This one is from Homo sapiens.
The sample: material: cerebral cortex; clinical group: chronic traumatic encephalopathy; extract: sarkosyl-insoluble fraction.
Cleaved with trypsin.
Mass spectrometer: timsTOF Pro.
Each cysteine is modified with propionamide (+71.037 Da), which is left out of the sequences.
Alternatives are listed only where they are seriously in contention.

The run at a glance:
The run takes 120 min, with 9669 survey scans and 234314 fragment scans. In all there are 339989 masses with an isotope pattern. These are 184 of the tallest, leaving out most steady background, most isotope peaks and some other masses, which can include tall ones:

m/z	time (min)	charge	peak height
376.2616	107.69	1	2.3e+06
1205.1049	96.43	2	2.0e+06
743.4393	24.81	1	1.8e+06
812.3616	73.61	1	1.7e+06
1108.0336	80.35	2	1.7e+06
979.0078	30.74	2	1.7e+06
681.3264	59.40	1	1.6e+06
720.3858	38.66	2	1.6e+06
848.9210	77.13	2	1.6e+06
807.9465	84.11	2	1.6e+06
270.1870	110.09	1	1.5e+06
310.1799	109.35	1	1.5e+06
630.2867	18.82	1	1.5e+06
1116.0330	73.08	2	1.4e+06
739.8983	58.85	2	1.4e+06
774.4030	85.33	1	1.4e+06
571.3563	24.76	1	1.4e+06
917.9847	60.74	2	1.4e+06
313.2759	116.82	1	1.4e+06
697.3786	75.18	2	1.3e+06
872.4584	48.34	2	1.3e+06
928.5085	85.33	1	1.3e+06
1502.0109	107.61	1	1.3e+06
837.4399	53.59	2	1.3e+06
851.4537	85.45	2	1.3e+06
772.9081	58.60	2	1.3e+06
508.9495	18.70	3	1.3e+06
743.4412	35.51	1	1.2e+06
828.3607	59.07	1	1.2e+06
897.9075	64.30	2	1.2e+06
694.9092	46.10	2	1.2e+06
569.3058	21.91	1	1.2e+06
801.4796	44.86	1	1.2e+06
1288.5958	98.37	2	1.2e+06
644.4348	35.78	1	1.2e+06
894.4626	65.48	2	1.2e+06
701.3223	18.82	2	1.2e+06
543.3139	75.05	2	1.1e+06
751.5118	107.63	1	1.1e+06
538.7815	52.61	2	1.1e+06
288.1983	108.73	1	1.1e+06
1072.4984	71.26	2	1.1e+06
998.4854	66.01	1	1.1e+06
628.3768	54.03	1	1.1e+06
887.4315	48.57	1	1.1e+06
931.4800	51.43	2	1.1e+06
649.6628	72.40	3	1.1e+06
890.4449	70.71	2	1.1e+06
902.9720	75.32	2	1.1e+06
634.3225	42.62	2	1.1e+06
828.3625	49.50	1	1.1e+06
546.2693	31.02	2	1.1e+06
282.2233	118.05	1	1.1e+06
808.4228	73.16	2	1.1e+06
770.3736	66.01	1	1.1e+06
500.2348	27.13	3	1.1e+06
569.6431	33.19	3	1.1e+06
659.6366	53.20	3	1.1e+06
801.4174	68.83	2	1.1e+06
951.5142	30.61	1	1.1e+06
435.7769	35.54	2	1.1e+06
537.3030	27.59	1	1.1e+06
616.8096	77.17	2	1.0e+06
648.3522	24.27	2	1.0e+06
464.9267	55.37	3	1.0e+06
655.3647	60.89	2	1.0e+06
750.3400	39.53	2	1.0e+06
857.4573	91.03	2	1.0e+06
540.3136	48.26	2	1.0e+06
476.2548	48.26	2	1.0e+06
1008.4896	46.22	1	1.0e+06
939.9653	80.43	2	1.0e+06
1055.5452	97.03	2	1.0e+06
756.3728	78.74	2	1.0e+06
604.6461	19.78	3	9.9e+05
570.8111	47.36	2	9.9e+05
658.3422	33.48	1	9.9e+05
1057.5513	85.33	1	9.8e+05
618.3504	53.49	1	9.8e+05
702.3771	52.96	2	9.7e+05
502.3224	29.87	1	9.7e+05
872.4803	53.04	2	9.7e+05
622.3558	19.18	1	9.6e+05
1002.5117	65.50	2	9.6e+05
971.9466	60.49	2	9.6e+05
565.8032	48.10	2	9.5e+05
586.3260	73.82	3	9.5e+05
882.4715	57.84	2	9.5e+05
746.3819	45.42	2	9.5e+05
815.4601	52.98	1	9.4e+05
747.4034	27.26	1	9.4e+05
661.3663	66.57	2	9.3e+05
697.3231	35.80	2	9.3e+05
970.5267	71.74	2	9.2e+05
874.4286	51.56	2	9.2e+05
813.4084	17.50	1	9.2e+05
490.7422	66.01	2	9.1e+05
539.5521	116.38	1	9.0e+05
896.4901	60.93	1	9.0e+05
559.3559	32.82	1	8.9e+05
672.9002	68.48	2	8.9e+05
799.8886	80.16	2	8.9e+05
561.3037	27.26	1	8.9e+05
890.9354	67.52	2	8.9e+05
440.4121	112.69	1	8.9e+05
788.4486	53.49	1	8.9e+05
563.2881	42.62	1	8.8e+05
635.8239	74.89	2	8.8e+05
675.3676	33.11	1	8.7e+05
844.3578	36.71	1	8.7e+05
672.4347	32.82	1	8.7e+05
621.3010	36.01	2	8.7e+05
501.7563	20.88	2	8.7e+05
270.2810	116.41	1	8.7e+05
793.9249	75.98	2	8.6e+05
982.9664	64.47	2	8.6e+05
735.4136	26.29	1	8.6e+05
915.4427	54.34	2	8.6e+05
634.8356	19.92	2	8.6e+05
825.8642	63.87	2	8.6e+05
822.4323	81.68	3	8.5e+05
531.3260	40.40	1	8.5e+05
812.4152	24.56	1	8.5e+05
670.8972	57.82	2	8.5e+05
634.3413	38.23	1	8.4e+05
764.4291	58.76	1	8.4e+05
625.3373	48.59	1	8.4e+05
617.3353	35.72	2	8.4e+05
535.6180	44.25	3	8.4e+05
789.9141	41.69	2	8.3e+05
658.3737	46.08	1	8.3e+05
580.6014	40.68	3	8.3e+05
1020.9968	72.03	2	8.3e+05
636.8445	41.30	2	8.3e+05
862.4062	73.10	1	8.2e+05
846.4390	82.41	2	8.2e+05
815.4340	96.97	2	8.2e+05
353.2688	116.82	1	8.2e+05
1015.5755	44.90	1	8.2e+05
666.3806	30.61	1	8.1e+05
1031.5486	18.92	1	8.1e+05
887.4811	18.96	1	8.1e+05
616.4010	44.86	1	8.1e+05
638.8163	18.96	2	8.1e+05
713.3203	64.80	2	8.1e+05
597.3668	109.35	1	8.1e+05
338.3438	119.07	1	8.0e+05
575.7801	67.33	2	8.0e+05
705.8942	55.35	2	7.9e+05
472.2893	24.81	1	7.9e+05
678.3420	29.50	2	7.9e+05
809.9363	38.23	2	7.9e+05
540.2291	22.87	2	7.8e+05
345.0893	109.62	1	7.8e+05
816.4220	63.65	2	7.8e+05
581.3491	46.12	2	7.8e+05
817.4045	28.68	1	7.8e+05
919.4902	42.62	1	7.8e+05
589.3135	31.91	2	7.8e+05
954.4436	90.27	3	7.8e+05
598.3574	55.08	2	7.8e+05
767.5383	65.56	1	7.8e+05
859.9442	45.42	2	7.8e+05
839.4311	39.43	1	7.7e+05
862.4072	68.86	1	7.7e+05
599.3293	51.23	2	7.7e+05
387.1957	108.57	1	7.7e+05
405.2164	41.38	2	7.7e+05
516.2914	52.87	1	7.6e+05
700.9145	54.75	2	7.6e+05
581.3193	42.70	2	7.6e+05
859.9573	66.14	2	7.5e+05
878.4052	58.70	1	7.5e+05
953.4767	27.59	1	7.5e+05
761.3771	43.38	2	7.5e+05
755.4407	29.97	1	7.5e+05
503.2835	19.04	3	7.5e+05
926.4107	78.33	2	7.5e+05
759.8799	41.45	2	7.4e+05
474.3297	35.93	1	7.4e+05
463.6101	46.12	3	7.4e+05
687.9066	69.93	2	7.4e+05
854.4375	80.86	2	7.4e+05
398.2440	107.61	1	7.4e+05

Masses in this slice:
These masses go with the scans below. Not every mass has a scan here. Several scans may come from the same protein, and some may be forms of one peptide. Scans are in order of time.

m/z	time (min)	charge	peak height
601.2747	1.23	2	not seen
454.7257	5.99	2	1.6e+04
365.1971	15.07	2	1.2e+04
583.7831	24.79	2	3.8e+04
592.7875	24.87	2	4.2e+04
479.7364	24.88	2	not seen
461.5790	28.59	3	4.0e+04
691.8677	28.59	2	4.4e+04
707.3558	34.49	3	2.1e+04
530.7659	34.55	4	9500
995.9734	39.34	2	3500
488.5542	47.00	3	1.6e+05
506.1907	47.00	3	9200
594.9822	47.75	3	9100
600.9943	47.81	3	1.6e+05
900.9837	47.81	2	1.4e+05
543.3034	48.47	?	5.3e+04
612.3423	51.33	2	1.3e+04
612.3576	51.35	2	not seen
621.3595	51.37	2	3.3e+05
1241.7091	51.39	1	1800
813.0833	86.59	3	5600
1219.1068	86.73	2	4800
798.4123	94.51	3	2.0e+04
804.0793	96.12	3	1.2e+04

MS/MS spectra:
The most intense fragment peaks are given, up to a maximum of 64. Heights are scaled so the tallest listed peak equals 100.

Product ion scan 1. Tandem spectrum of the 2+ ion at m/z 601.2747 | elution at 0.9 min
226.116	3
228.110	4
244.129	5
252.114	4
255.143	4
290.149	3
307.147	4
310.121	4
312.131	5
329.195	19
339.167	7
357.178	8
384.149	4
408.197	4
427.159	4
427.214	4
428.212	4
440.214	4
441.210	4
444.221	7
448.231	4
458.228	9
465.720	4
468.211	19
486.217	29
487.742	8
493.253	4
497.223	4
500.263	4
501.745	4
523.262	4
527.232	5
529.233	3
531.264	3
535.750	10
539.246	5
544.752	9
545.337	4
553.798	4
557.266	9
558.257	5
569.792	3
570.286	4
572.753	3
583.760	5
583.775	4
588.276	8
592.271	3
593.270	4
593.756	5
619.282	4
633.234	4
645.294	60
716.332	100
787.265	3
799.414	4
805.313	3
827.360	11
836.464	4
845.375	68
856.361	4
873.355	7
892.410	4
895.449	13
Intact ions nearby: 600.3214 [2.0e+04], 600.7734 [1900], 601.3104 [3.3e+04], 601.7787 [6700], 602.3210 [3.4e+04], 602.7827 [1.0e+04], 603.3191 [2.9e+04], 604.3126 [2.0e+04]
Peak annotations: 329.195: y3 +GPR, 444.221: y4 +D, 588.276: y6 +GS, 645.294: y7 +G, 716.332: y8 +A, 845.375: y9 +E, 544.752: y11 2+ +DK, 357.178: b3 +(ac)-ADK, 486.217: b4 +E, 557.266: b5 +A, 873.355: b9, 255.143: y2-NH3, 827.360: y9-H2O, 535.750: y11-H2O 2+, 339.167: b3-H2O, 468.211: b4-H2O, 539.246: b5-H2O, 458.228: a4, 592.271: precursor-H2O 2+, 244.129: int DK
Peptide call: (ac)-ADKEAGGSDGPR (confident)
Source protein: Heat shock 70 kDa protein 12A (HSPA12A, O43301)

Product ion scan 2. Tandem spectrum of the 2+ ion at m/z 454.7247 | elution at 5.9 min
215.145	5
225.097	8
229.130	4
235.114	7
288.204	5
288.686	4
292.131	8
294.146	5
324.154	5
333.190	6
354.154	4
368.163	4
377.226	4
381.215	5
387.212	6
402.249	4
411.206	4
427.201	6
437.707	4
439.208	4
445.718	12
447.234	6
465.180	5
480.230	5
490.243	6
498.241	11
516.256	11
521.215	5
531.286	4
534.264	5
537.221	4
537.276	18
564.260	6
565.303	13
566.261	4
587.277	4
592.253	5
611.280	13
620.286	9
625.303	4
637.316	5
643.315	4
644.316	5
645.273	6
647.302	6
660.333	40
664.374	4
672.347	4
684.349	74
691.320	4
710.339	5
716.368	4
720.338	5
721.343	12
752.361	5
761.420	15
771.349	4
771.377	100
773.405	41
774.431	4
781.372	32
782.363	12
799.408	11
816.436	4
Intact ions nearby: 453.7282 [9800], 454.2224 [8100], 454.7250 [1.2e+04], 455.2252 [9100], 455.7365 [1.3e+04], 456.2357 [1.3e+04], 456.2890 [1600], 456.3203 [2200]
Peak annotations: 537.276: y5, 684.349: y6 +F, 771.377: y7 +S, 225.097: b2 +HS, 592.253: b5 +FGY, 229.130: y2-NH3, 354.154: b3-H2O, 645.273: b6-H2O, 445.718: precursor-H2O 2+, 292.131: int SFG
Peptide call: HSFGYAAR (probable)
Source protein: Heat shock 70 kDa protein 12A (HSPA12A, O43301)

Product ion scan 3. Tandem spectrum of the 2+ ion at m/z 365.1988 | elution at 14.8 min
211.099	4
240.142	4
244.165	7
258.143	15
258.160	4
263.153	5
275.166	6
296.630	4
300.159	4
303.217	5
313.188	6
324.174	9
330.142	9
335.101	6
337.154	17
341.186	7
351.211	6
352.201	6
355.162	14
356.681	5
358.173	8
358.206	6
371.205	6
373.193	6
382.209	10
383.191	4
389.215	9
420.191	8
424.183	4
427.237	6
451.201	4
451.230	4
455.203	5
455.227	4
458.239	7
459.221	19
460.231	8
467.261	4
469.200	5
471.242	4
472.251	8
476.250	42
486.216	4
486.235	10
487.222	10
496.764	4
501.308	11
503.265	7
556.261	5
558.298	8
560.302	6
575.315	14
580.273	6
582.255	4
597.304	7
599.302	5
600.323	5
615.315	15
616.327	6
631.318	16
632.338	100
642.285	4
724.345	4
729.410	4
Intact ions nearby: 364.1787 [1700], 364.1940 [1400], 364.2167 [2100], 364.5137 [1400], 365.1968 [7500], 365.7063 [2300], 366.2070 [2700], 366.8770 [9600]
Peak annotations: 389.215: y3 +NQK, 476.250: y4 +S, 575.315: y5 +V, 632.338: y6 +G, 341.186: b4, 455.227: b5 +N, 258.143: y2-NH3, 371.205: y3-H2O, 458.239: y4-H2O, 459.221: y4-NH3, 615.315: y6-NH3, 313.188: a4, 356.681: precursor-NH3 2+, 330.142: int SNQ, 358.173: int GVSN
Peptide call: PGVSNQK (confident)
Source protein: Heat shock 70 kDa protein 12A (HSPA12A, O43301)

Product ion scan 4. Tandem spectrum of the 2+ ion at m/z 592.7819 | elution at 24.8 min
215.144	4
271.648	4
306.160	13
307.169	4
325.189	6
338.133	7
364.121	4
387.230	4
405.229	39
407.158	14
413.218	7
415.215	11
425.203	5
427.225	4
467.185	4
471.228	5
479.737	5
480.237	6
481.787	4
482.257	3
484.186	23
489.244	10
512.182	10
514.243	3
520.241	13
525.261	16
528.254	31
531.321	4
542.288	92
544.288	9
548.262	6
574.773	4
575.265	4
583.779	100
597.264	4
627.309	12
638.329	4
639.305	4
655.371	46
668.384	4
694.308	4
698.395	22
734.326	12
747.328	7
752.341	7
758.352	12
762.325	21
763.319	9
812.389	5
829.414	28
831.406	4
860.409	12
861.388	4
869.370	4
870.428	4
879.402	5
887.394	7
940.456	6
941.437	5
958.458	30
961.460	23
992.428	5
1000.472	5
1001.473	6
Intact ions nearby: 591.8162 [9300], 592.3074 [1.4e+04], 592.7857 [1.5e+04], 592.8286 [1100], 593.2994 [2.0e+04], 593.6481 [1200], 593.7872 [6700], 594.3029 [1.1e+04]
Peak annotations: 306.160: y2 +MR, 405.229: y3 +V, 542.288: y4 +H, 271.648: y4 2+, 655.371: y5 +I, 829.414: y6 +C, 415.215: y6 2+, 958.458: y7 +E, 479.737: y7 2+, 528.254: y8 2+ +P, 879.402: b7, 525.261: y4-NH3, 812.389: y6-NH3, 940.456: y7-H2O, 941.437: y7-NH3, 338.133: b3-H2O, 512.182: b4-H2O, 762.325: b6-H2O, 861.388: b7-H2O, 992.428: b8-H2O, 583.779: precursor-H2O 2+
Peptide call: EPECIHVMR (confident)
Source protein: Heat shock 70 kDa protein 12A (HSPA12A, O43301)

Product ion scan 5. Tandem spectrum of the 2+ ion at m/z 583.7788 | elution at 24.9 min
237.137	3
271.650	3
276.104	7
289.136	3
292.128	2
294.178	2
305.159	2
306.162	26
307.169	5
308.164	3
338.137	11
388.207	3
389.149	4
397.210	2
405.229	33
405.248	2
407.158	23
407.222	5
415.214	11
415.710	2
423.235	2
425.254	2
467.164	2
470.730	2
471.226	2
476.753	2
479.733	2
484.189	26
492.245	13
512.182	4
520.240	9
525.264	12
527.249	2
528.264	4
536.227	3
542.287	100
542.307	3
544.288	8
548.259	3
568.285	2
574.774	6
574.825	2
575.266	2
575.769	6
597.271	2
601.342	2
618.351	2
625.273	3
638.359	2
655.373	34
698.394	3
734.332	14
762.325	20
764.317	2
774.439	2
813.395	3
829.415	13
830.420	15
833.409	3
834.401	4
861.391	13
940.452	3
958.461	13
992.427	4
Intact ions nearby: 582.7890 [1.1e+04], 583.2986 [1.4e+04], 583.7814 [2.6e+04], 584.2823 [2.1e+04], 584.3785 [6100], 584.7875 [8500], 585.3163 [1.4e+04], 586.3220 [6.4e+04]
Relative to scan 4, this peptide measures about 18.01 Da lighter. The peaks in common include scan 4's y4, y4 2+, y5, y6, y6 2+, y7, y7 2+ and y8 2+. Moved by the same mass: that scan's b7 to 861.391.
Peak annotations: 306.162: y2 +MR, 405.229: y3 +V, 542.287: y4 +H, 271.650: y4 2+, 655.373: y5 +I, 829.415: y6 +C, 415.214: y6 2+, 958.461: y7 +E, 479.733: y7 2+, 528.264: y8 2+ +P, 338.137: b3 +(pyro)-EPE, 512.182: b4 +C, 625.273: b5 +I, 762.325: b6 +H, 861.391: b7 +V, 992.427: b8 +M, 289.136: y2-NH3, 388.207: y3-NH3, 525.264: y4-NH3, 940.452: y7-H2O, 470.730: y7-H2O 2+, 471.226: y7-NH3 2+, 484.189: a4, 597.271: a5, 734.332: a6, 574.774: precursor-H2O 2+, 575.266: precursor-NH3 2+, 237.137: int HV
Peptide call: (pyro)-EPECIHVMR (probable)
Source protein: Heat shock 70 kDa protein 12A (HSPA12A, O43301)

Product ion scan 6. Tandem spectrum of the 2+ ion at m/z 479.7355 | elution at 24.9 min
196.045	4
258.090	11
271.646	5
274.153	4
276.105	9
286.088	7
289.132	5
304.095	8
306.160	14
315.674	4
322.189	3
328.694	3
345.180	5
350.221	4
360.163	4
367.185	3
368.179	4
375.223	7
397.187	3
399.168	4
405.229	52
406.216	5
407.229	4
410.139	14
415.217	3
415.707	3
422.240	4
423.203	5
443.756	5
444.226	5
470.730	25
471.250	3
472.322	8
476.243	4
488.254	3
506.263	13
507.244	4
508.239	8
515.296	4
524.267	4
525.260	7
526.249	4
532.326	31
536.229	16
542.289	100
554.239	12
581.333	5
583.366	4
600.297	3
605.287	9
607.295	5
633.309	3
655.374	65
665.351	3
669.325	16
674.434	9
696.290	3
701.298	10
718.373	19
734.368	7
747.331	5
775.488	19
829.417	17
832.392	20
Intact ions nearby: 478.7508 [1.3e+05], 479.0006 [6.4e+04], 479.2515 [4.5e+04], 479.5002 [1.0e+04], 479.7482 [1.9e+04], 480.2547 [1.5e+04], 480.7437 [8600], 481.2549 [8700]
Compared with scan 4, this peptide measures about 226.09 Da lighter. Recurring here: scan 4's y2, y3, y4, y4 2+, y5, y6 and y6 2+.
Peak annotations: 306.160: y2 +MR, 405.229: y3 +V, 542.289: y4 +H, 271.646: y4 2+, 655.374: y5 +I, 829.417: y6 +C, 415.217: y6 2+, 304.095: b2 +EC, 554.239: b4 +IH, 289.132: y2-NH3, 525.260: y4-NH3, 286.088: b2-H2O, 399.168: b3-H2O, 536.229: b4-H2O, 276.105: a2, 526.249: a4, 470.730: precursor-H2O 2+, 350.221: int IHV, 524.267: int CIHV
Peptide call: ECIHVMR (confident)
Source protein: Heat shock 70 kDa protein 12A (HSPA12A, O43301)

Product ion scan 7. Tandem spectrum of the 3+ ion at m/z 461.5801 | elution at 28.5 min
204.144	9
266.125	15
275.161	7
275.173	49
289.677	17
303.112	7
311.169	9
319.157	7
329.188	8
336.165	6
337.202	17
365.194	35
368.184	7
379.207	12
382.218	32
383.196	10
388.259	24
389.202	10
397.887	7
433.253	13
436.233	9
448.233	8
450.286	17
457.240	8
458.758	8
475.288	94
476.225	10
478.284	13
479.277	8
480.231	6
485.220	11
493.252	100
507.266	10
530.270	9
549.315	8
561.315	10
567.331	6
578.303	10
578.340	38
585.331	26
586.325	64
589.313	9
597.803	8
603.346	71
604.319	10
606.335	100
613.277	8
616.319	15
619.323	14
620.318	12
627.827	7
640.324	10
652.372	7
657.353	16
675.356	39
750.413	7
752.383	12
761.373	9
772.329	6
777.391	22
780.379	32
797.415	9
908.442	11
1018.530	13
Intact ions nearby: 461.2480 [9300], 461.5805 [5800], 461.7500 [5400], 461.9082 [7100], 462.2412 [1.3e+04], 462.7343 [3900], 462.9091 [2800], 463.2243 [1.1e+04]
Peak annotations: 275.173: y3 +AGK, 388.259: y4 +L, 475.288: y5 +S, 603.346: y6 +Q, 777.391: y7 +C, 389.202: y7 2+, 1018.530: y9 +QL, 578.303: y10 2+ +H, 627.827: y11 2+ +V, 365.194: b4, 493.252: b5 +Q, 606.335: b6 +L, 780.379: b7 +C, 908.442: b8 +Q, 585.331: y6-H2O, 586.325: y6-NH3, 619.323: y11-NH3 2+, 476.225: b5-NH3, 589.313: b6-NH3, 578.340: a6, 752.383: a7, 266.125: int HQ, 303.112: int CQ, 379.207: int HQL, 436.233: int AVHQ
Peptide call: GAVHQLCQSLAGK (confident)
Source protein: Dihydropteridine reductase (QDPR, P09417)

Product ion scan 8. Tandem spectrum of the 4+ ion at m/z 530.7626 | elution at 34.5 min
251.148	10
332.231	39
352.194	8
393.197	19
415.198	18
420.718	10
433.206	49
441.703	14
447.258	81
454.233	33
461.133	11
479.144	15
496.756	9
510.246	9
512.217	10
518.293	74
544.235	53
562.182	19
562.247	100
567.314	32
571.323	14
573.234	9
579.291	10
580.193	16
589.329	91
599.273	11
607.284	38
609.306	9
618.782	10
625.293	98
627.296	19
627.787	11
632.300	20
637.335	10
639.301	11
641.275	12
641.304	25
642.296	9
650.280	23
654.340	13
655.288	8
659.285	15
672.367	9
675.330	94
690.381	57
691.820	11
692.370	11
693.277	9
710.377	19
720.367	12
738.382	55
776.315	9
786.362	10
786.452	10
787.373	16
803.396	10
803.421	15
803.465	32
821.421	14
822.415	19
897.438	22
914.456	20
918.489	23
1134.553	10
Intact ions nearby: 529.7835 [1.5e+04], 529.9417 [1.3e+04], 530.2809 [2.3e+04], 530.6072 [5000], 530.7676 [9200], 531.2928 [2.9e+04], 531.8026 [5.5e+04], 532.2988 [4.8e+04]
Peak annotations: 332.231: y3 +GKK, 447.258: y4 +N(deam), 518.293: y5 +A, 589.329: y6 +A, 690.381: y7 +T, 803.465: y8 +L, 918.489: y9 +D, 1134.553: y11 +DT, 641.304: y12 2+ +M(ox), 691.820: y13 2+ +T, 251.148: b2 +LH, 352.194: b3 +T, 625.293: b6 +TGD, 738.382: b7 +L, 659.285: b12 2+, 672.367: y7-H2O, 609.306: y12-CH4SO 2+, 632.300: y12-H2O 2+, 607.284: b6-H2O, 720.367: b7-H2O, 821.421: b8-H2O, 650.280: b12-H2O 2+, 479.144: int M(ox)DTD
Peptide call: LHTTGDLTM(ox)DTDLTAAN(deam)GKK (confident)
Source protein: Heat shock 70 kDa protein 12A (HSPA12A, O43301)

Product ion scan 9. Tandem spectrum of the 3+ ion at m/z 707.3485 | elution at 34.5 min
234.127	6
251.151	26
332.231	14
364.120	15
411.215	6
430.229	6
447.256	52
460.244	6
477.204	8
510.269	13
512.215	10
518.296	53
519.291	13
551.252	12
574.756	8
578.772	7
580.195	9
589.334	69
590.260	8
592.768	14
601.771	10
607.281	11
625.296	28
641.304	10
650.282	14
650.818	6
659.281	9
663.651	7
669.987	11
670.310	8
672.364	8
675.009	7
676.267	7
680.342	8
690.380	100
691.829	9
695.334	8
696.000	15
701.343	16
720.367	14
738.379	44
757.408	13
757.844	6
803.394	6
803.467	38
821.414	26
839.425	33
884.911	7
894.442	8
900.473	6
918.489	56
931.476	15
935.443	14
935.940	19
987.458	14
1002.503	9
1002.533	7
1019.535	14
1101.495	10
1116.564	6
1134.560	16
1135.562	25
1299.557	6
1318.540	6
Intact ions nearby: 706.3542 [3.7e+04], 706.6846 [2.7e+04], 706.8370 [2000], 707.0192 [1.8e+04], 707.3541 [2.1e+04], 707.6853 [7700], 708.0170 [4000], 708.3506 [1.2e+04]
Same neutral mass as scan 8, in a different charge state and at about the same time. The peaks in common include that scan's y5, y6, y7, y8, y9, y11, y12 2+ and y13 2+.
Peak annotations: 332.231: y3 +GKK, 447.256: y4 +N(deam), 518.296: y5 +A, 589.334: y6 +A, 690.380: y7 +T, 803.467: y8 +L, 918.489: y9 +D, 1019.535: y10 +T, 1134.560: y11 +D, 641.304: y12 2+ +M(ox), 691.829: y13 2+ +T, 884.911: y17 2+, 935.443: y18 2+ +T, 251.151: b2 +LH, 510.269: b5 +TTG, 625.296: b6 +D, 738.379: b7 +L, 839.425: b8 +T, 1101.495: b10 +M(ox)D, 551.252: b10 2+, 601.771: b11 2+ +T, 659.281: b12 2+ +D, 987.458: b19 2+, 430.229: y4-NH3, 672.364: y7-H2O, 900.473: y9-H2O, 1002.503: y10-NH3, 1116.564: y11-H2O, 607.281: b6-H2O, 720.367: b7-H2O, 821.414: b8-H2O, 411.215: b8-H2O 2+, 592.768: b11-H2O 2+, 1299.557: b12-H2O, 650.282: b12-H2O 2+, 701.343: precursor-H2O 3+, 364.120: int TM(ox)D, 477.204: int DLTM(ox), 935.940: y18 2+ iso1
Peptide call: LHTTGDLTM(ox)DTDLTAAN(deam)GKK (likely)
Source protein: Heat shock 70 kDa protein 12A (HSPA12A, O43301), if the peptide is right

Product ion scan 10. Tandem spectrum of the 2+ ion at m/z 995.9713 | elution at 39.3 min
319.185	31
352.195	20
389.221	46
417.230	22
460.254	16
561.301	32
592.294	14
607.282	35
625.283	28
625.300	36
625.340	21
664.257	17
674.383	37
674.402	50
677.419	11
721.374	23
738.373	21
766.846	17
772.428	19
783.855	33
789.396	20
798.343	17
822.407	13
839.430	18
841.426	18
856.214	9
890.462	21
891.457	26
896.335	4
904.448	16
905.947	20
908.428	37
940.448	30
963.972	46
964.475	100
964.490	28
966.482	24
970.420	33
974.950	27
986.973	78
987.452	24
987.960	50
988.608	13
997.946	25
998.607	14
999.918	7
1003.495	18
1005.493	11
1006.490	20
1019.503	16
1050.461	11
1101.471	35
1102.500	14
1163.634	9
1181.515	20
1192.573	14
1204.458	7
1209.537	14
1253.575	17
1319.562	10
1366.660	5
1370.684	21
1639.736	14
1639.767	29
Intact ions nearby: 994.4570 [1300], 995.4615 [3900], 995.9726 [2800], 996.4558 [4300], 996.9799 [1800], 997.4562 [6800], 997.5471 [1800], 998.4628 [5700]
Relative to scan 8, the neutral mass is about 129.09 Da lighter. The peaks in common include scan 8's b3, b6 and b7. Shifted by that mass: scan 8's y7 to 561.301 (y6 here), y8 to 674.383 (y7 here), y9 to 789.396 (y8 here).
Peak annotations: 389.221: y4, 460.254: y5 +A, 561.301: y6 +T, 674.383: y7 +L, 789.396: y8 +D, 890.462: y9 +T, 1005.493: y10 +D, 1253.575: y12 +TM(ox), 1366.660: y13 +L, 1639.736: y16 +TGD, 352.195: b3 +LHT, 625.300: b6 +TGD, 738.373: b7 +L, 839.430: b8 +T, 1101.471: b10 +M(ox)D, 607.282: b6-H2O, 963.972: precursor-CH4SO 2+, 986.973: precursor-H2O 2+, 987.452: precursor-NH3 2+, 964.475: precursor-CH4SO 2+ iso1, 987.960: precursor-NH3 2+ iso1
Peptide call: LHTTGDLTM(ox)DTDLTAANGK (confident)
Source protein: Heat shock 70 kDa protein 12A (HSPA12A, O43301)

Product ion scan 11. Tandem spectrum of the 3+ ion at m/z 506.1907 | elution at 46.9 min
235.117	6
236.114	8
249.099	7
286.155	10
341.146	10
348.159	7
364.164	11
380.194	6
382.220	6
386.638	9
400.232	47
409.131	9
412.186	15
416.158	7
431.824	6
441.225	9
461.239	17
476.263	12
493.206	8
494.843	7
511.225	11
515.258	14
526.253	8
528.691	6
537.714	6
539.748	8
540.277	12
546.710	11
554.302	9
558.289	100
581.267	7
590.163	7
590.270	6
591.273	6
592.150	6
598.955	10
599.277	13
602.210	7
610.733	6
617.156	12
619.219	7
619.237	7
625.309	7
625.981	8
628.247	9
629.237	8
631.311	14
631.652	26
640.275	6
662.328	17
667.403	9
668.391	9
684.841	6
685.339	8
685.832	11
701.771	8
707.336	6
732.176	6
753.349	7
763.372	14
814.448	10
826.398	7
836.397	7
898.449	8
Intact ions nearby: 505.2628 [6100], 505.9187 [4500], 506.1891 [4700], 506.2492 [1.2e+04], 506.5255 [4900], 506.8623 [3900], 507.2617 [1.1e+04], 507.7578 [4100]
Peak annotations: 461.239: y4, 558.289: y5 +P, 540.277: y5-H2O, 619.219: y10-NH3 2+
Peptide call: DFYHDLDPNEAK and an iron(III) ion in place of three protons (+52.911 Da), position not fixed by the fragments (possible)
Source protein: Heat shock 70 kDa protein 12A (HSPA12A, O43301), if the peptide is right

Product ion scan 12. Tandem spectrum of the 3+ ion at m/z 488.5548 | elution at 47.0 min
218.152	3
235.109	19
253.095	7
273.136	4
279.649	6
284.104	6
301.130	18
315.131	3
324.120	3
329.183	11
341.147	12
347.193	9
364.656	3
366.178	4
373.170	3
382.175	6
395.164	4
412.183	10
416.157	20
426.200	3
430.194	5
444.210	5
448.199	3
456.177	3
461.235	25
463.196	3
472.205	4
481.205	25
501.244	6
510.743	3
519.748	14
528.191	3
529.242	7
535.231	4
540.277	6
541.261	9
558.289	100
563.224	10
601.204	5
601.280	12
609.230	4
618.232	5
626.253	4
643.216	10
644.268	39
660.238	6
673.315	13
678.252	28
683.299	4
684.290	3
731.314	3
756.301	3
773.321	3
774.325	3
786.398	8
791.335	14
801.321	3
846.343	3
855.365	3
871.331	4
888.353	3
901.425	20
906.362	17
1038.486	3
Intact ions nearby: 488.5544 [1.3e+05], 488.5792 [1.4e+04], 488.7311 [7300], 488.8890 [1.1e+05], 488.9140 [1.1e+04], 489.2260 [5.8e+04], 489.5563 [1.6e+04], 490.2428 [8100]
Peak annotations: 218.152: y2 +AK, 347.193: y3 +E, 461.235: y4 +N, 558.289: y5 +P, 279.649: y5 2+, 673.315: y6 +D, 786.398: y7 +L, 901.425: y8 +D, 1038.486: y9 +H, 519.748: y9 2+, 601.280: y10 2+ +Y, 563.224: b4, 678.252: b5 +D, 791.335: b6 +L, 906.362: b7 +D, 329.183: y3-H2O, 444.210: y4-NH3, 540.277: y5-H2O, 541.261: y5-NH3, 510.743: y9-H2O 2+, 660.238: b5-H2O, 773.321: b6-H2O, 888.353: b7-H2O, 235.109: a2, 535.231: a4, 253.095: int HD, 273.136: int YH-CO, 301.130: int YH, 315.131: int NEA, 341.147: int PNE, 366.178: int HDL, 412.183: int PNEA, 416.157: int YHD, 448.199: int FYH, 481.205: int HDLD, 529.242: int YHDL, 774.325: b6-H2O iso1
Peptide call: DFYHDLDPNEAK (confident)
Source protein: Heat shock 70 kDa protein 12A (HSPA12A, O43301)

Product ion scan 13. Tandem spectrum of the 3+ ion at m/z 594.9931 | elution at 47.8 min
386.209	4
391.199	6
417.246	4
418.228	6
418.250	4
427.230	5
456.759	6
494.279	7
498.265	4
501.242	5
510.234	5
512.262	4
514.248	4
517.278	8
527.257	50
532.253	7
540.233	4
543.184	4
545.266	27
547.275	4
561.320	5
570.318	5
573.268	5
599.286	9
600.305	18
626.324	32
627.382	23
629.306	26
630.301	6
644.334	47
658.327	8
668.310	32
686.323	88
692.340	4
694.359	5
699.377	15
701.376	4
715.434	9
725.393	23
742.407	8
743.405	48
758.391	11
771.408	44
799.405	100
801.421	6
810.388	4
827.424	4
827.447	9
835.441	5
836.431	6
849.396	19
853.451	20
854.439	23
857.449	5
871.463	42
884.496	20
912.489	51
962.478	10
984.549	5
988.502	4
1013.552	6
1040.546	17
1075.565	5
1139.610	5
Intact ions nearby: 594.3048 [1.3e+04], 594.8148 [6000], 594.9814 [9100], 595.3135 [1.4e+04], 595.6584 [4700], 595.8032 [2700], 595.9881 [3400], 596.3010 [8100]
Peak annotations: 545.266: y5, 644.334: y6 +V, 743.405: y7 +V, 871.463: y8 +Q, 984.549: y9 +I, 599.286: b6, 686.323: b7 +S, 799.405: b8 +L, 912.489: b9 +I, 1040.546: b10 +Q, 1139.610: b11 +V, 570.318: b11 2+, 527.257: y5-H2O, 626.324: y6-H2O, 725.393: y7-H2O, 853.451: y8-H2O, 854.439: y8-NH3, 427.230: y8-H2O 2+, 699.377: y14-H2O 2+, 668.310: b7-H2O, 391.199: b8-H2O 2+, 512.262: b10-NH3 2+, 658.327: a7, 771.408: a8, 884.496: a9
Peptide call: NRPSSGSLIQVVT(-h2o)TEGR (unlikely) / NRPSSGSLIQVVTT(-h2o)EGR (unlikely) / NRPSSGSLIQVVTTE(-h2o)GR (unlikely)
The site of the modification is ambiguous.
Source protein: Dihydropteridine reductase (QDPR, P09417), if the peptide is right

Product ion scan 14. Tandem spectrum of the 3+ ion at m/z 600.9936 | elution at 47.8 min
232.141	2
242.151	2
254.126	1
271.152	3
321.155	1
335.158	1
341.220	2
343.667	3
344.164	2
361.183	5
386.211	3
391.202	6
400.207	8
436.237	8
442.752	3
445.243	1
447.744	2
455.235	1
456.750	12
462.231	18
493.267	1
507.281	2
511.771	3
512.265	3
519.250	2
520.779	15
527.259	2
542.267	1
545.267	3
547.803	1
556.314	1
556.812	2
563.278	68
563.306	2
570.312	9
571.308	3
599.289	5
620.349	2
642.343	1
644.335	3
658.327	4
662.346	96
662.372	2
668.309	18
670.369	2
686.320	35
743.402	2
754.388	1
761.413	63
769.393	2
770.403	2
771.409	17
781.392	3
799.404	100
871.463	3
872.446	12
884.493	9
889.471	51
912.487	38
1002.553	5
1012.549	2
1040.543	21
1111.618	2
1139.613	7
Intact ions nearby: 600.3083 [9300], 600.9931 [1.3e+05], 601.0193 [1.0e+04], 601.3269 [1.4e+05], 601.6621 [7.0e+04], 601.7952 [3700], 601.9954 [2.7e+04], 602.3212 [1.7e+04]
Peak annotations: 232.141: y2 +GR, 361.183: y3 +E, 462.231: y4 +T, 563.278: y5 +T, 662.346: y6 +V, 761.413: y7 +V, 889.471: y8 +Q, 445.243: y8 2+, 1002.553: y9 +I, 271.152: b2 +NR, 455.235: b4 +PS, 542.267: b5 +S, 599.289: b6 +G, 686.320: b7 +S, 343.667: b7 2+, 799.404: b8 +L, 400.207: b8 2+, 912.487: b9 +I, 456.750: b9 2+, 1040.543: b10 +Q, 520.779: b10 2+, 1139.613: b11 +V, 570.312: b11 2+, 670.369: b13 2+ +VT, 545.267: y5-H2O, 644.335: y6-H2O, 743.402: y7-H2O, 871.463: y8-H2O, 872.446: y8-NH3, 436.237: y8-H2O 2+, 493.267: y9-NH3 2+, 254.126: b2-NH3, 668.309: b7-H2O, 781.392: b8-H2O, 391.202: b8-H2O 2+, 447.744: b9-H2O 2+, 511.771: b10-H2O 2+, 512.265: b10-NH3 2+, 658.327: a7, 771.409: a8, 884.493: a9, 1012.549: a10, 1111.618: a11, 242.151: int IQ, 341.220: int IQV
Peptide call: NRPSSGSLIQVVTTEGR (confident)
Source protein: Dihydropteridine reductase (QDPR, P09417)

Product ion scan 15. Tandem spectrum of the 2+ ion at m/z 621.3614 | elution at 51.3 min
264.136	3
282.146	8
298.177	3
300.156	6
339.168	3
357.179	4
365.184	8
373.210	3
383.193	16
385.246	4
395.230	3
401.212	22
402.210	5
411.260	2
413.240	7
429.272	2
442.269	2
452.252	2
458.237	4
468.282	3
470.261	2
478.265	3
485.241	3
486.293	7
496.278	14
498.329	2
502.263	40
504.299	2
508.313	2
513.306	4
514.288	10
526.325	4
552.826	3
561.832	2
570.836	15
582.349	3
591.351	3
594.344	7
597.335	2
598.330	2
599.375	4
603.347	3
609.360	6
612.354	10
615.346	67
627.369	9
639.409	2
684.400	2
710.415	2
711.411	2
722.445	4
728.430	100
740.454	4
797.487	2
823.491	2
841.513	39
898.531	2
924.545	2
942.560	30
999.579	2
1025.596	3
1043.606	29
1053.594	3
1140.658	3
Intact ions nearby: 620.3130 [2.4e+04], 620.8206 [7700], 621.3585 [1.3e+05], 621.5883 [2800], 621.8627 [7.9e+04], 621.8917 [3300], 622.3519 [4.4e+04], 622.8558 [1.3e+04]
Peak annotations: 401.212: y3 +PER, 502.263: y4 +T, 615.346: y5 +L, 728.430: y6 +L, 942.560: y8 +TI, 1043.606: y9 +T, 1140.658: y10 +P, 570.836: y10 2+, 300.156: b3 +TPT, 514.288: b5 +TI, 627.369: b6 +L, 740.454: b7 +L, 841.513: b8 +T, 485.241: y4-NH3, 597.335: y5-H2O, 710.415: y6-H2O, 711.411: y6-NH3, 924.545: y8-H2O, 1025.596: y9-H2O, 513.306: y9-H2O 2+, 561.832: y10-H2O 2+, 282.146: b3-H2O, 383.193: b4-H2O, 496.278: b5-H2O, 609.360: b6-H2O, 722.445: b7-H2O, 823.491: b8-H2O, 486.293: a5, 599.375: a6, 612.354: precursor-H2O 2+, 413.240: int PTTI, 429.272: int TTIL, 526.325: int PTTIL, 639.409: int PTTILL
Peptide call: TPTTILLTPER (confident)
Source protein: Heat shock 70 kDa protein 12A (HSPA12A, O43301)

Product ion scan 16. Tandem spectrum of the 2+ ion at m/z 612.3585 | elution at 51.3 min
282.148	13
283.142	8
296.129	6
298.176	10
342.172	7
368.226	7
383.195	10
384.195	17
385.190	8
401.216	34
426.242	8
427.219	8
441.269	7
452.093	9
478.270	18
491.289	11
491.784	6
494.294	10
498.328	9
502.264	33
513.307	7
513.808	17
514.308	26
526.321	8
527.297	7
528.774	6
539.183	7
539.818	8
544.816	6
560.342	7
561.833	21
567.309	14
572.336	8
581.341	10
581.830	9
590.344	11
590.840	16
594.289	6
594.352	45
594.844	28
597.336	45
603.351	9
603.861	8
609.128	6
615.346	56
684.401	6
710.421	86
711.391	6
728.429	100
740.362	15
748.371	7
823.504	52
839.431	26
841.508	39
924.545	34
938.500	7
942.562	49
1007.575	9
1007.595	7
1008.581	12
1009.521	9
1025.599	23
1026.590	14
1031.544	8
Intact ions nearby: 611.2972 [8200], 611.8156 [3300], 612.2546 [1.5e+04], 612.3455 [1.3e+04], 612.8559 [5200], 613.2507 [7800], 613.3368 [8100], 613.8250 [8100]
Compared with scan 15, the neutral mass is about 18.01 Da lighter. Recurring here: scan 15's y3, y4, y5, y6 and y8. Moved by the same mass, divided by the ion's charge: scan 15's b3 to 282.148, b8 to 823.504, y9 to 1025.599, y10 2+ to 561.833.
Peak annotations: 401.216: y3 +PER, 502.264: y4 +T, 615.346: y5 +L, 728.429: y6 +L, 841.508: y7 +I, 942.562: y8 +T, 1025.599: y9 +T(-h2o), 513.307: y9 2+, 561.833: y10 2+ +P, 282.148: b3 +TPT(-h2o), 383.195: b4 +T, 823.504: b8, 384.195: y3-NH3, 597.336: y5-H2O, 710.421: y6-H2O, 711.391: y6-NH3, 924.545: y8-H2O, 1007.595: y9-H2O, 1008.581: y9-NH3, 478.270: b5-H2O, 603.351: precursor-H2O 2+, 298.176: int T(-h2o)TI
Peptide call: TPT(-h2o)TILLTPER (likely) / TPTT(-h2o)ILLTPER (unlikely)
The site of the modification is ambiguous.
Source protein: Heat shock 70 kDa protein 12A (HSPA12A, O43301)

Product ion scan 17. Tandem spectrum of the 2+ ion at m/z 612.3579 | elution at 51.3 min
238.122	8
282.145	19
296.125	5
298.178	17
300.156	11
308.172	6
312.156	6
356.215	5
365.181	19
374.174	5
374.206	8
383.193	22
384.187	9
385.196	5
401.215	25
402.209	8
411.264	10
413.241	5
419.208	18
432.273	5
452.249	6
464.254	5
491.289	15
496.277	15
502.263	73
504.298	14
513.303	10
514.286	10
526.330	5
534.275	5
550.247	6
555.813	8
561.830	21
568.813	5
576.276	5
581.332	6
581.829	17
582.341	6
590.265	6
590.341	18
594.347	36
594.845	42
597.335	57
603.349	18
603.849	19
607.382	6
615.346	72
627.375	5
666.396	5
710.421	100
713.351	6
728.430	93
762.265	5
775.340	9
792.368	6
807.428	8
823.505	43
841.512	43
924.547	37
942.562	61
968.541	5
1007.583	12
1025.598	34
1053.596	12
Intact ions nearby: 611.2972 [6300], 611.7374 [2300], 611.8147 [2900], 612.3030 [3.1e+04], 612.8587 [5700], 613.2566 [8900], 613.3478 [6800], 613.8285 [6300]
Against scan 15, the neutral mass is about 18.01 Da lighter. Recurring here: scan 15's b3, y3, y4, y5 and y6. Shifted by that mass, divided by the ion's charge: scan 15's b5 to 496.277, y8 to 924.547, y9 to 1025.598, y10 2+ to 561.830.
Peak annotations: 401.215: y3 +PER, 502.263: y4 +T, 615.346: y5 +L, 728.430: y6 +L, 841.512: y7 +I, 924.547: y8 +T(-h2o), 1025.598: y9 +T, 513.303: y9 2+, 561.830: y10 2+ +P, 300.156: b3 +TPT, 383.193: b4 +T(-h2o), 496.277: b5 +I, 384.187: y3-NH3, 597.335: y5-H2O, 710.421: y6-H2O, 1007.583: y9-H2O, 504.298: y9-H2O 2+, 282.145: b3-H2O, 365.181: b4-H2O, 603.349: precursor-H2O 2+, 298.178: int TT(-h2o)I, 603.849: precursor-H2O 2+ iso1
Peptide call: TPTT(-h2o)ILLTPER (likely) / TPT(-h2o)TILLTPER (unlikely)
The site of the modification is ambiguous.
Source protein: Heat shock 70 kDa protein 12A (HSPA12A, O43301), if the peptide is right

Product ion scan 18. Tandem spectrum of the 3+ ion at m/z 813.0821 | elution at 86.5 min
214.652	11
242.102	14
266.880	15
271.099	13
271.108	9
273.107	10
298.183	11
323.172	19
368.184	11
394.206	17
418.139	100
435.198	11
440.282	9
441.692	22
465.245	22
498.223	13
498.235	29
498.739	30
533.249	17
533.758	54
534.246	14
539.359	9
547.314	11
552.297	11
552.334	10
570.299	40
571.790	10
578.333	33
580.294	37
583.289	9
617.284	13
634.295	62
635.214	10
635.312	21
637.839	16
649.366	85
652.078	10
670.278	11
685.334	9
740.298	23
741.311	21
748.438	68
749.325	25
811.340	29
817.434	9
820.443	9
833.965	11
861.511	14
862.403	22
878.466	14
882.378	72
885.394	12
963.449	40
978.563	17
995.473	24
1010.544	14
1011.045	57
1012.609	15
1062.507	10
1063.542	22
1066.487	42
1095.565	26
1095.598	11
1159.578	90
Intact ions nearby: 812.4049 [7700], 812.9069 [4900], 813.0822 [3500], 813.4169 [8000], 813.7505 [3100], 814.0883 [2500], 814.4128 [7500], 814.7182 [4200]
Peak annotations: 533.249: y4, 634.295: y5 +T, 749.325: y6 +D, 862.403: y7 +L, 963.449: y8 +T, 1062.507: y9 +V, 1159.578: y10 +P, 580.294: y10 2+, 1010.544: y20 2+, 418.139: b4, 740.298: b8, 811.340: b9 +A, 882.378: b10 +A, 995.473: b11 +I, 1066.487: b12 +A, 570.299: y5-CH4SO, 571.790: y10-NH3 2+, 1095.565: y22-H2O 2+, 323.172: int PPGA, 394.206: int PPGAA, 465.245: int PPGAAA
Peptide call: (fo)-NSGMPPGAAAIAVLPVTLDTPM(ox)NR (unlikely) / NS(fo)GMPPGAAAIAVLPVTLDTPM(ox)NR (unlikely)
The site of the modification is ambiguous.
Source protein: Dihydropteridine reductase (QDPR, P09417), if the peptide is right

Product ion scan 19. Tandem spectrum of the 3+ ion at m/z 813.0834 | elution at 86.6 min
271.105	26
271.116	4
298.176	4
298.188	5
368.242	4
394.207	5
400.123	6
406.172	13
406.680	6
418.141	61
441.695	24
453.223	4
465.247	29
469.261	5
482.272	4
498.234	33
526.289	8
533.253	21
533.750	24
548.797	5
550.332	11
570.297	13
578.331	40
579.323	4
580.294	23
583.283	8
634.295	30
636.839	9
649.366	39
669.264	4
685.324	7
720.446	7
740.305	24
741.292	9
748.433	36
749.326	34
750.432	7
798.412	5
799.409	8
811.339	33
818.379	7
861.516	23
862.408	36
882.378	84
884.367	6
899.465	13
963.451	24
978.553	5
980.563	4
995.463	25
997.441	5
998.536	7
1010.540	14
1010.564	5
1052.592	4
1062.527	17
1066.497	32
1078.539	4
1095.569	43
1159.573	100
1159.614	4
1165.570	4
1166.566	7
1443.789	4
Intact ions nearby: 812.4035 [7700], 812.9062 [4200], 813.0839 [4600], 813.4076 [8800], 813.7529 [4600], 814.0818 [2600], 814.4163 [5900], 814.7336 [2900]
Peak annotations: 533.253: y4, 634.295: y5 +T, 749.326: y6 +D, 862.408: y7 +L, 963.451: y8 +T, 1062.527: y9 +V, 1159.573: y10 +P, 580.294: y10 2+, 636.839: y11 2+ +L, 1010.540: y20 2+, 418.141: b4, 669.264: b7 +PPG, 740.305: b8 +A, 811.339: b9 +A, 882.378: b10 +A, 995.463: b11 +I, 1066.497: b12 +A, 1165.570: b13 +V, 570.297: y5-CH4SO, 685.324: y6-CH4SO, 798.412: y7-CH4SO, 899.465: y8-CH4SO, 978.553: y20-CH4SO 2+, 1095.569: y22-H2O 2+, 400.123: b4-H2O, 298.176: int PVT, 394.207: int PPGAA, 465.247: int PPGAAA, 526.289: int PVTLD
Peptide call: (fo)-NSGMPPGAAAIAVLPVTLDTPM(ox)NR (unlikely) / NS(fo)GMPPGAAAIAVLPVTLDTPM(ox)NR (unlikely)
The site of the modification is ambiguous.
Source protein: Dihydropteridine reductase (QDPR, P09417), if the peptide is right

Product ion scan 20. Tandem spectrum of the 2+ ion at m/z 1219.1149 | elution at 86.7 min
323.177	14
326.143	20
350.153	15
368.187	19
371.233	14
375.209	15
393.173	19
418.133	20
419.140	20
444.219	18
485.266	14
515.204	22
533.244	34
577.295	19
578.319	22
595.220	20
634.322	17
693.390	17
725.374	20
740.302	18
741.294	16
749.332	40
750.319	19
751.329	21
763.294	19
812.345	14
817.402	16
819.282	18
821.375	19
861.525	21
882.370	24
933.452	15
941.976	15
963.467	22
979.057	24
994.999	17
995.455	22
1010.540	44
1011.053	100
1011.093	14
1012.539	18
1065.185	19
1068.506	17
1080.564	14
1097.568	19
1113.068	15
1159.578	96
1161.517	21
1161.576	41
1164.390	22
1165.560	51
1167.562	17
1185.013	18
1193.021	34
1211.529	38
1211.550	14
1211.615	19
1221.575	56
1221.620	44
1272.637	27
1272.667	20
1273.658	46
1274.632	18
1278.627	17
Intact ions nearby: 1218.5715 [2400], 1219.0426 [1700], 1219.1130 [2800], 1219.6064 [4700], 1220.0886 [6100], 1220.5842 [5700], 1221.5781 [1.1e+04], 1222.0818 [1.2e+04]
Peak annotations: 533.244: y4, 749.332: y6 +DT, 963.467: y8 +TL, 1159.578: y10 +PV, 1272.667: y11 +L, 1010.540: y20 2+, 418.133: b4, 740.302: b8, 882.370: b10 +AA, 995.455: b11 +I, 1165.560: b13 +AV, 1278.627: b14 +L, 595.220: b6-NH3
Peptide call: (fo)-NSGMPPGAAAIAVLPVTLDTPM(ox)NR (unlikely)
Source protein: Dihydropteridine reductase (QDPR, P09417), if the peptide is right

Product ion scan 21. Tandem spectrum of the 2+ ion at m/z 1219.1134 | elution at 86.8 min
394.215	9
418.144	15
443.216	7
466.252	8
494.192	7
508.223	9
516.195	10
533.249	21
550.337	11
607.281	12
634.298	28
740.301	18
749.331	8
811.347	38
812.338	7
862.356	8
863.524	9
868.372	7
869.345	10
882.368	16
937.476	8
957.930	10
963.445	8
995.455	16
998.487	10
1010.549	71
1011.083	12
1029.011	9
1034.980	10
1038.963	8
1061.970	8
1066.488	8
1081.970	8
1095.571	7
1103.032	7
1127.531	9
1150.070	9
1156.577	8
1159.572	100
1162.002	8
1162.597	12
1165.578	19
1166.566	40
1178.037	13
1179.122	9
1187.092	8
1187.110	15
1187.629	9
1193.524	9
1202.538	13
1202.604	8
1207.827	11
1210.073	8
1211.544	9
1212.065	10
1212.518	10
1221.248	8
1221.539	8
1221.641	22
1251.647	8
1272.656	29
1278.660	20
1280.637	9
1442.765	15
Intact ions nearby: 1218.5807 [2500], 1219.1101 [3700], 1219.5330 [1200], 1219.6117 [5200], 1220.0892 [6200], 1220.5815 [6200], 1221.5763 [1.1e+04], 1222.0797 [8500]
Peak annotations: 533.249: y4, 634.298: y5 +T, 749.331: y6 +D, 963.445: y8 +TL, 1159.572: y10 +PV, 1272.656: y11 +L, 1442.765: y13 +AV, 1010.549: y20 2+, 418.144: b4, 740.301: b8, 811.347: b9 +A, 882.368: b10 +A, 995.455: b11 +I, 1066.488: b12 +A, 1165.578: b13 +V, 1278.660: b14 +L, 1095.571: y22-H2O 2+, 1187.110: precursor-CH4SO 2+
Peptide call: (fo)-NSGMPPGAAAIAVLPVTLDTPM(ox)NR (likely) / (fo)-NSGMPPGAAAIAVLPVTLDTP(ox)MNR (unlikely)
The site of the modification is ambiguous.
Source protein: Dihydropteridine reductase (QDPR, P09417)

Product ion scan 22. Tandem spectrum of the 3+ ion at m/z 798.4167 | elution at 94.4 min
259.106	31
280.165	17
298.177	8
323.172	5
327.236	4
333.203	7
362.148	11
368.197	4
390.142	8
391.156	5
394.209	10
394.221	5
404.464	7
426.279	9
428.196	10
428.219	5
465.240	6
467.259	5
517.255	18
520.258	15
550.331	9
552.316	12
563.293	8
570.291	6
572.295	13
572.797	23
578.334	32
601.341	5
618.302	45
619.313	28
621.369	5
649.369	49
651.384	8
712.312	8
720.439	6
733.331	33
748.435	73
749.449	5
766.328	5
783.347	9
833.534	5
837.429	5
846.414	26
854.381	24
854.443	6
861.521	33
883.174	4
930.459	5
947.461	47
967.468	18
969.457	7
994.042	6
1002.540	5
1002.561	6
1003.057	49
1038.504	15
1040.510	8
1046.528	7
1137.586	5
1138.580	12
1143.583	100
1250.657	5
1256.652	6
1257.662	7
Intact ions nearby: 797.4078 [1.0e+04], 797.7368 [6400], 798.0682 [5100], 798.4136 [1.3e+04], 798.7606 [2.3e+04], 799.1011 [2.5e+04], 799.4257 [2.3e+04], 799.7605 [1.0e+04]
Peak annotations: 517.255: y4, 618.302: y5 +T, 733.331: y6 +D, 846.414: y7 +L, 947.461: y8 +T, 1046.528: y9 +V, 1143.583: y10 +P, 572.295: y10 2+, 1002.561: y20 2+, 259.106: b3 +NSG, 390.142: b4 +M, 712.312: b8, 783.347: b9 +A, 854.381: b10 +A, 967.468: b11 +I, 1038.504: b12 +A, 1250.657: b14 +VL, 563.293: y10-H2O 2+, 994.042: y20-NH3 2+, 362.148: a4, 280.165: int PVT-H2O, 298.177: int PVT, 323.172: int PPGA, 394.209: int PPGAA
Peptide call: NSGMPPGAAAIAVLPVTLDTPMNR (confident)
Source protein: Dihydropteridine reductase (QDPR, P09417)

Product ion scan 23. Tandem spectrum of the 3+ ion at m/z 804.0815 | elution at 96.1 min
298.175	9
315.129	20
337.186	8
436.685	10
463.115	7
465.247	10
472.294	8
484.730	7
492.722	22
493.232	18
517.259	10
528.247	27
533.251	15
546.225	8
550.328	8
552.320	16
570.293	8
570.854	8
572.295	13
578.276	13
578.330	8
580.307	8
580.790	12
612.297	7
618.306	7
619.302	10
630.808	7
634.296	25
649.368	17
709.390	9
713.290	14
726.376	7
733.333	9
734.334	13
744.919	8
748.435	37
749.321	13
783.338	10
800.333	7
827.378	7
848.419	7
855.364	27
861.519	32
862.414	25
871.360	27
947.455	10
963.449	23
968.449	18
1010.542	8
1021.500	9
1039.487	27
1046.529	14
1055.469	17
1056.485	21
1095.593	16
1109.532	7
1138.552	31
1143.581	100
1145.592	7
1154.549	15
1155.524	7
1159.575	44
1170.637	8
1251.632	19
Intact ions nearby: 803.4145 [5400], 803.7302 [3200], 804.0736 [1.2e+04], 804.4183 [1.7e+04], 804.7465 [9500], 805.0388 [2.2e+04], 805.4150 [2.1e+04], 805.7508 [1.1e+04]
Peak annotations: 533.251: y4, 634.296: y5 +T, 749.321: y6 +D, 862.414: y7 +L, 963.449: y8 +T, 1159.575: y10 +PV, 1010.542: y20 2+, 713.290: b8, 855.364: b10 +AA, 968.449: b11 +I, 1039.487: b12 +A, 1138.552: b13 +V, 1251.632: b14 +L, 298.175: int PVT, 465.247: int PPGAAA
Peptide call: N(deam)SGMPPGAAAIAVLPVTLDTPM(ox)NR (probable) / N(deam)SGMPPGAAAIAVLPVTLDTP(ox)MNR (unlikely)
The site of the modification is ambiguous.
Source protein: Dihydropteridine reductase (QDPR, P09417)

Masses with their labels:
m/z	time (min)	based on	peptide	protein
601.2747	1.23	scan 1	(ac)-ADKEAGGSDGPR	HSPA12A
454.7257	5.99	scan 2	HSFGYAAR	HSPA12A
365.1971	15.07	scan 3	PGVSNQK	HSPA12A
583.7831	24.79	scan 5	(pyro)-EPECIHVMR	HSPA12A
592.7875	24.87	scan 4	EPECIHVMR	HSPA12A
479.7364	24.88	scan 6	ECIHVMR	HSPA12A
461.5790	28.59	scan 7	GAVHQLCQSLAGK	QDPR
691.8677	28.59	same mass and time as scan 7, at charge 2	GAVHQLCQSLAGK	QDPR
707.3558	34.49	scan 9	LHTTGDLTM(ox)DTDLTAAN(deam)GKK (uncertain)	HSPA12A, if the peptide is right
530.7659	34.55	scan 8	LHTTGDLTM(ox)DTDLTAAN(deam)GKK	HSPA12A
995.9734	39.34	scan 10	LHTTGDLTM(ox)DTDLTAANGK	HSPA12A
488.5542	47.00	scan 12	DFYHDLDPNEAK	HSPA12A
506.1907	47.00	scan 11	DFYHDLDPNEAK + an iron(III) ion in place of three protons (+52.911 Da) (site open) (only a guess)	HSPA12A, if the peptide is right
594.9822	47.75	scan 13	NRPSSGSLIQVVT(-h2o)TEGR (only a guess)	QDPR, if the peptide is right
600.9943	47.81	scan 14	NRPSSGSLIQVVTTEGR	QDPR
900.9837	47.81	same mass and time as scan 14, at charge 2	NRPSSGSLIQVVTTEGR	QDPR
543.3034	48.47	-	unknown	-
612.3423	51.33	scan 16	TPT(-h2o)TILLTPER (site uncertain)	HSPA12A
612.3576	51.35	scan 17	TPTT(-h2o)ILLTPER (uncertain)	HSPA12A, if the peptide is right
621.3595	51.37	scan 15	TPTTILLTPER	HSPA12A
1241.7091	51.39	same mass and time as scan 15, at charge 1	TPTTILLTPER	HSPA12A
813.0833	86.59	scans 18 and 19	(fo)-NSGMPPGAAAIAVLPVTLDTPM(ox)NR (only a guess)	QDPR, if the peptide is right
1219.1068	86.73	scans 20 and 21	(fo)-NSGMPPGAAAIAVLPVTLDTPM(ox)NR (site uncertain)	QDPR
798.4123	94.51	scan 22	NSGMPPGAAAIAVLPVTLDTPMNR	QDPR
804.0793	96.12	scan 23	N(deam)SGMPPGAAAIAVLPVTLDTPM(ox)NR (site uncertain)	QDPR

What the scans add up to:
- Scans 1, 2, 3, 4, 5, 6, 8, 10, 12, 15 and 16: 9 peptides of Heat shock 70 kDa protein 12A (HSPA12A, O43301). These scans cover residues 2-13, 77-85, 92-109, 112-131 and 143-162 of its 675 residues. Scans 9, 11 and 17 may belong here too.
- Scans 7, 14, 21, 22 and 23: 3 peptides of Dihydropteridine reductase (QDPR, P09417). These scans cover residues 155-191 and 220-236 of its 244 residues. Scans 13, 18, 19 and 20 may belong here too.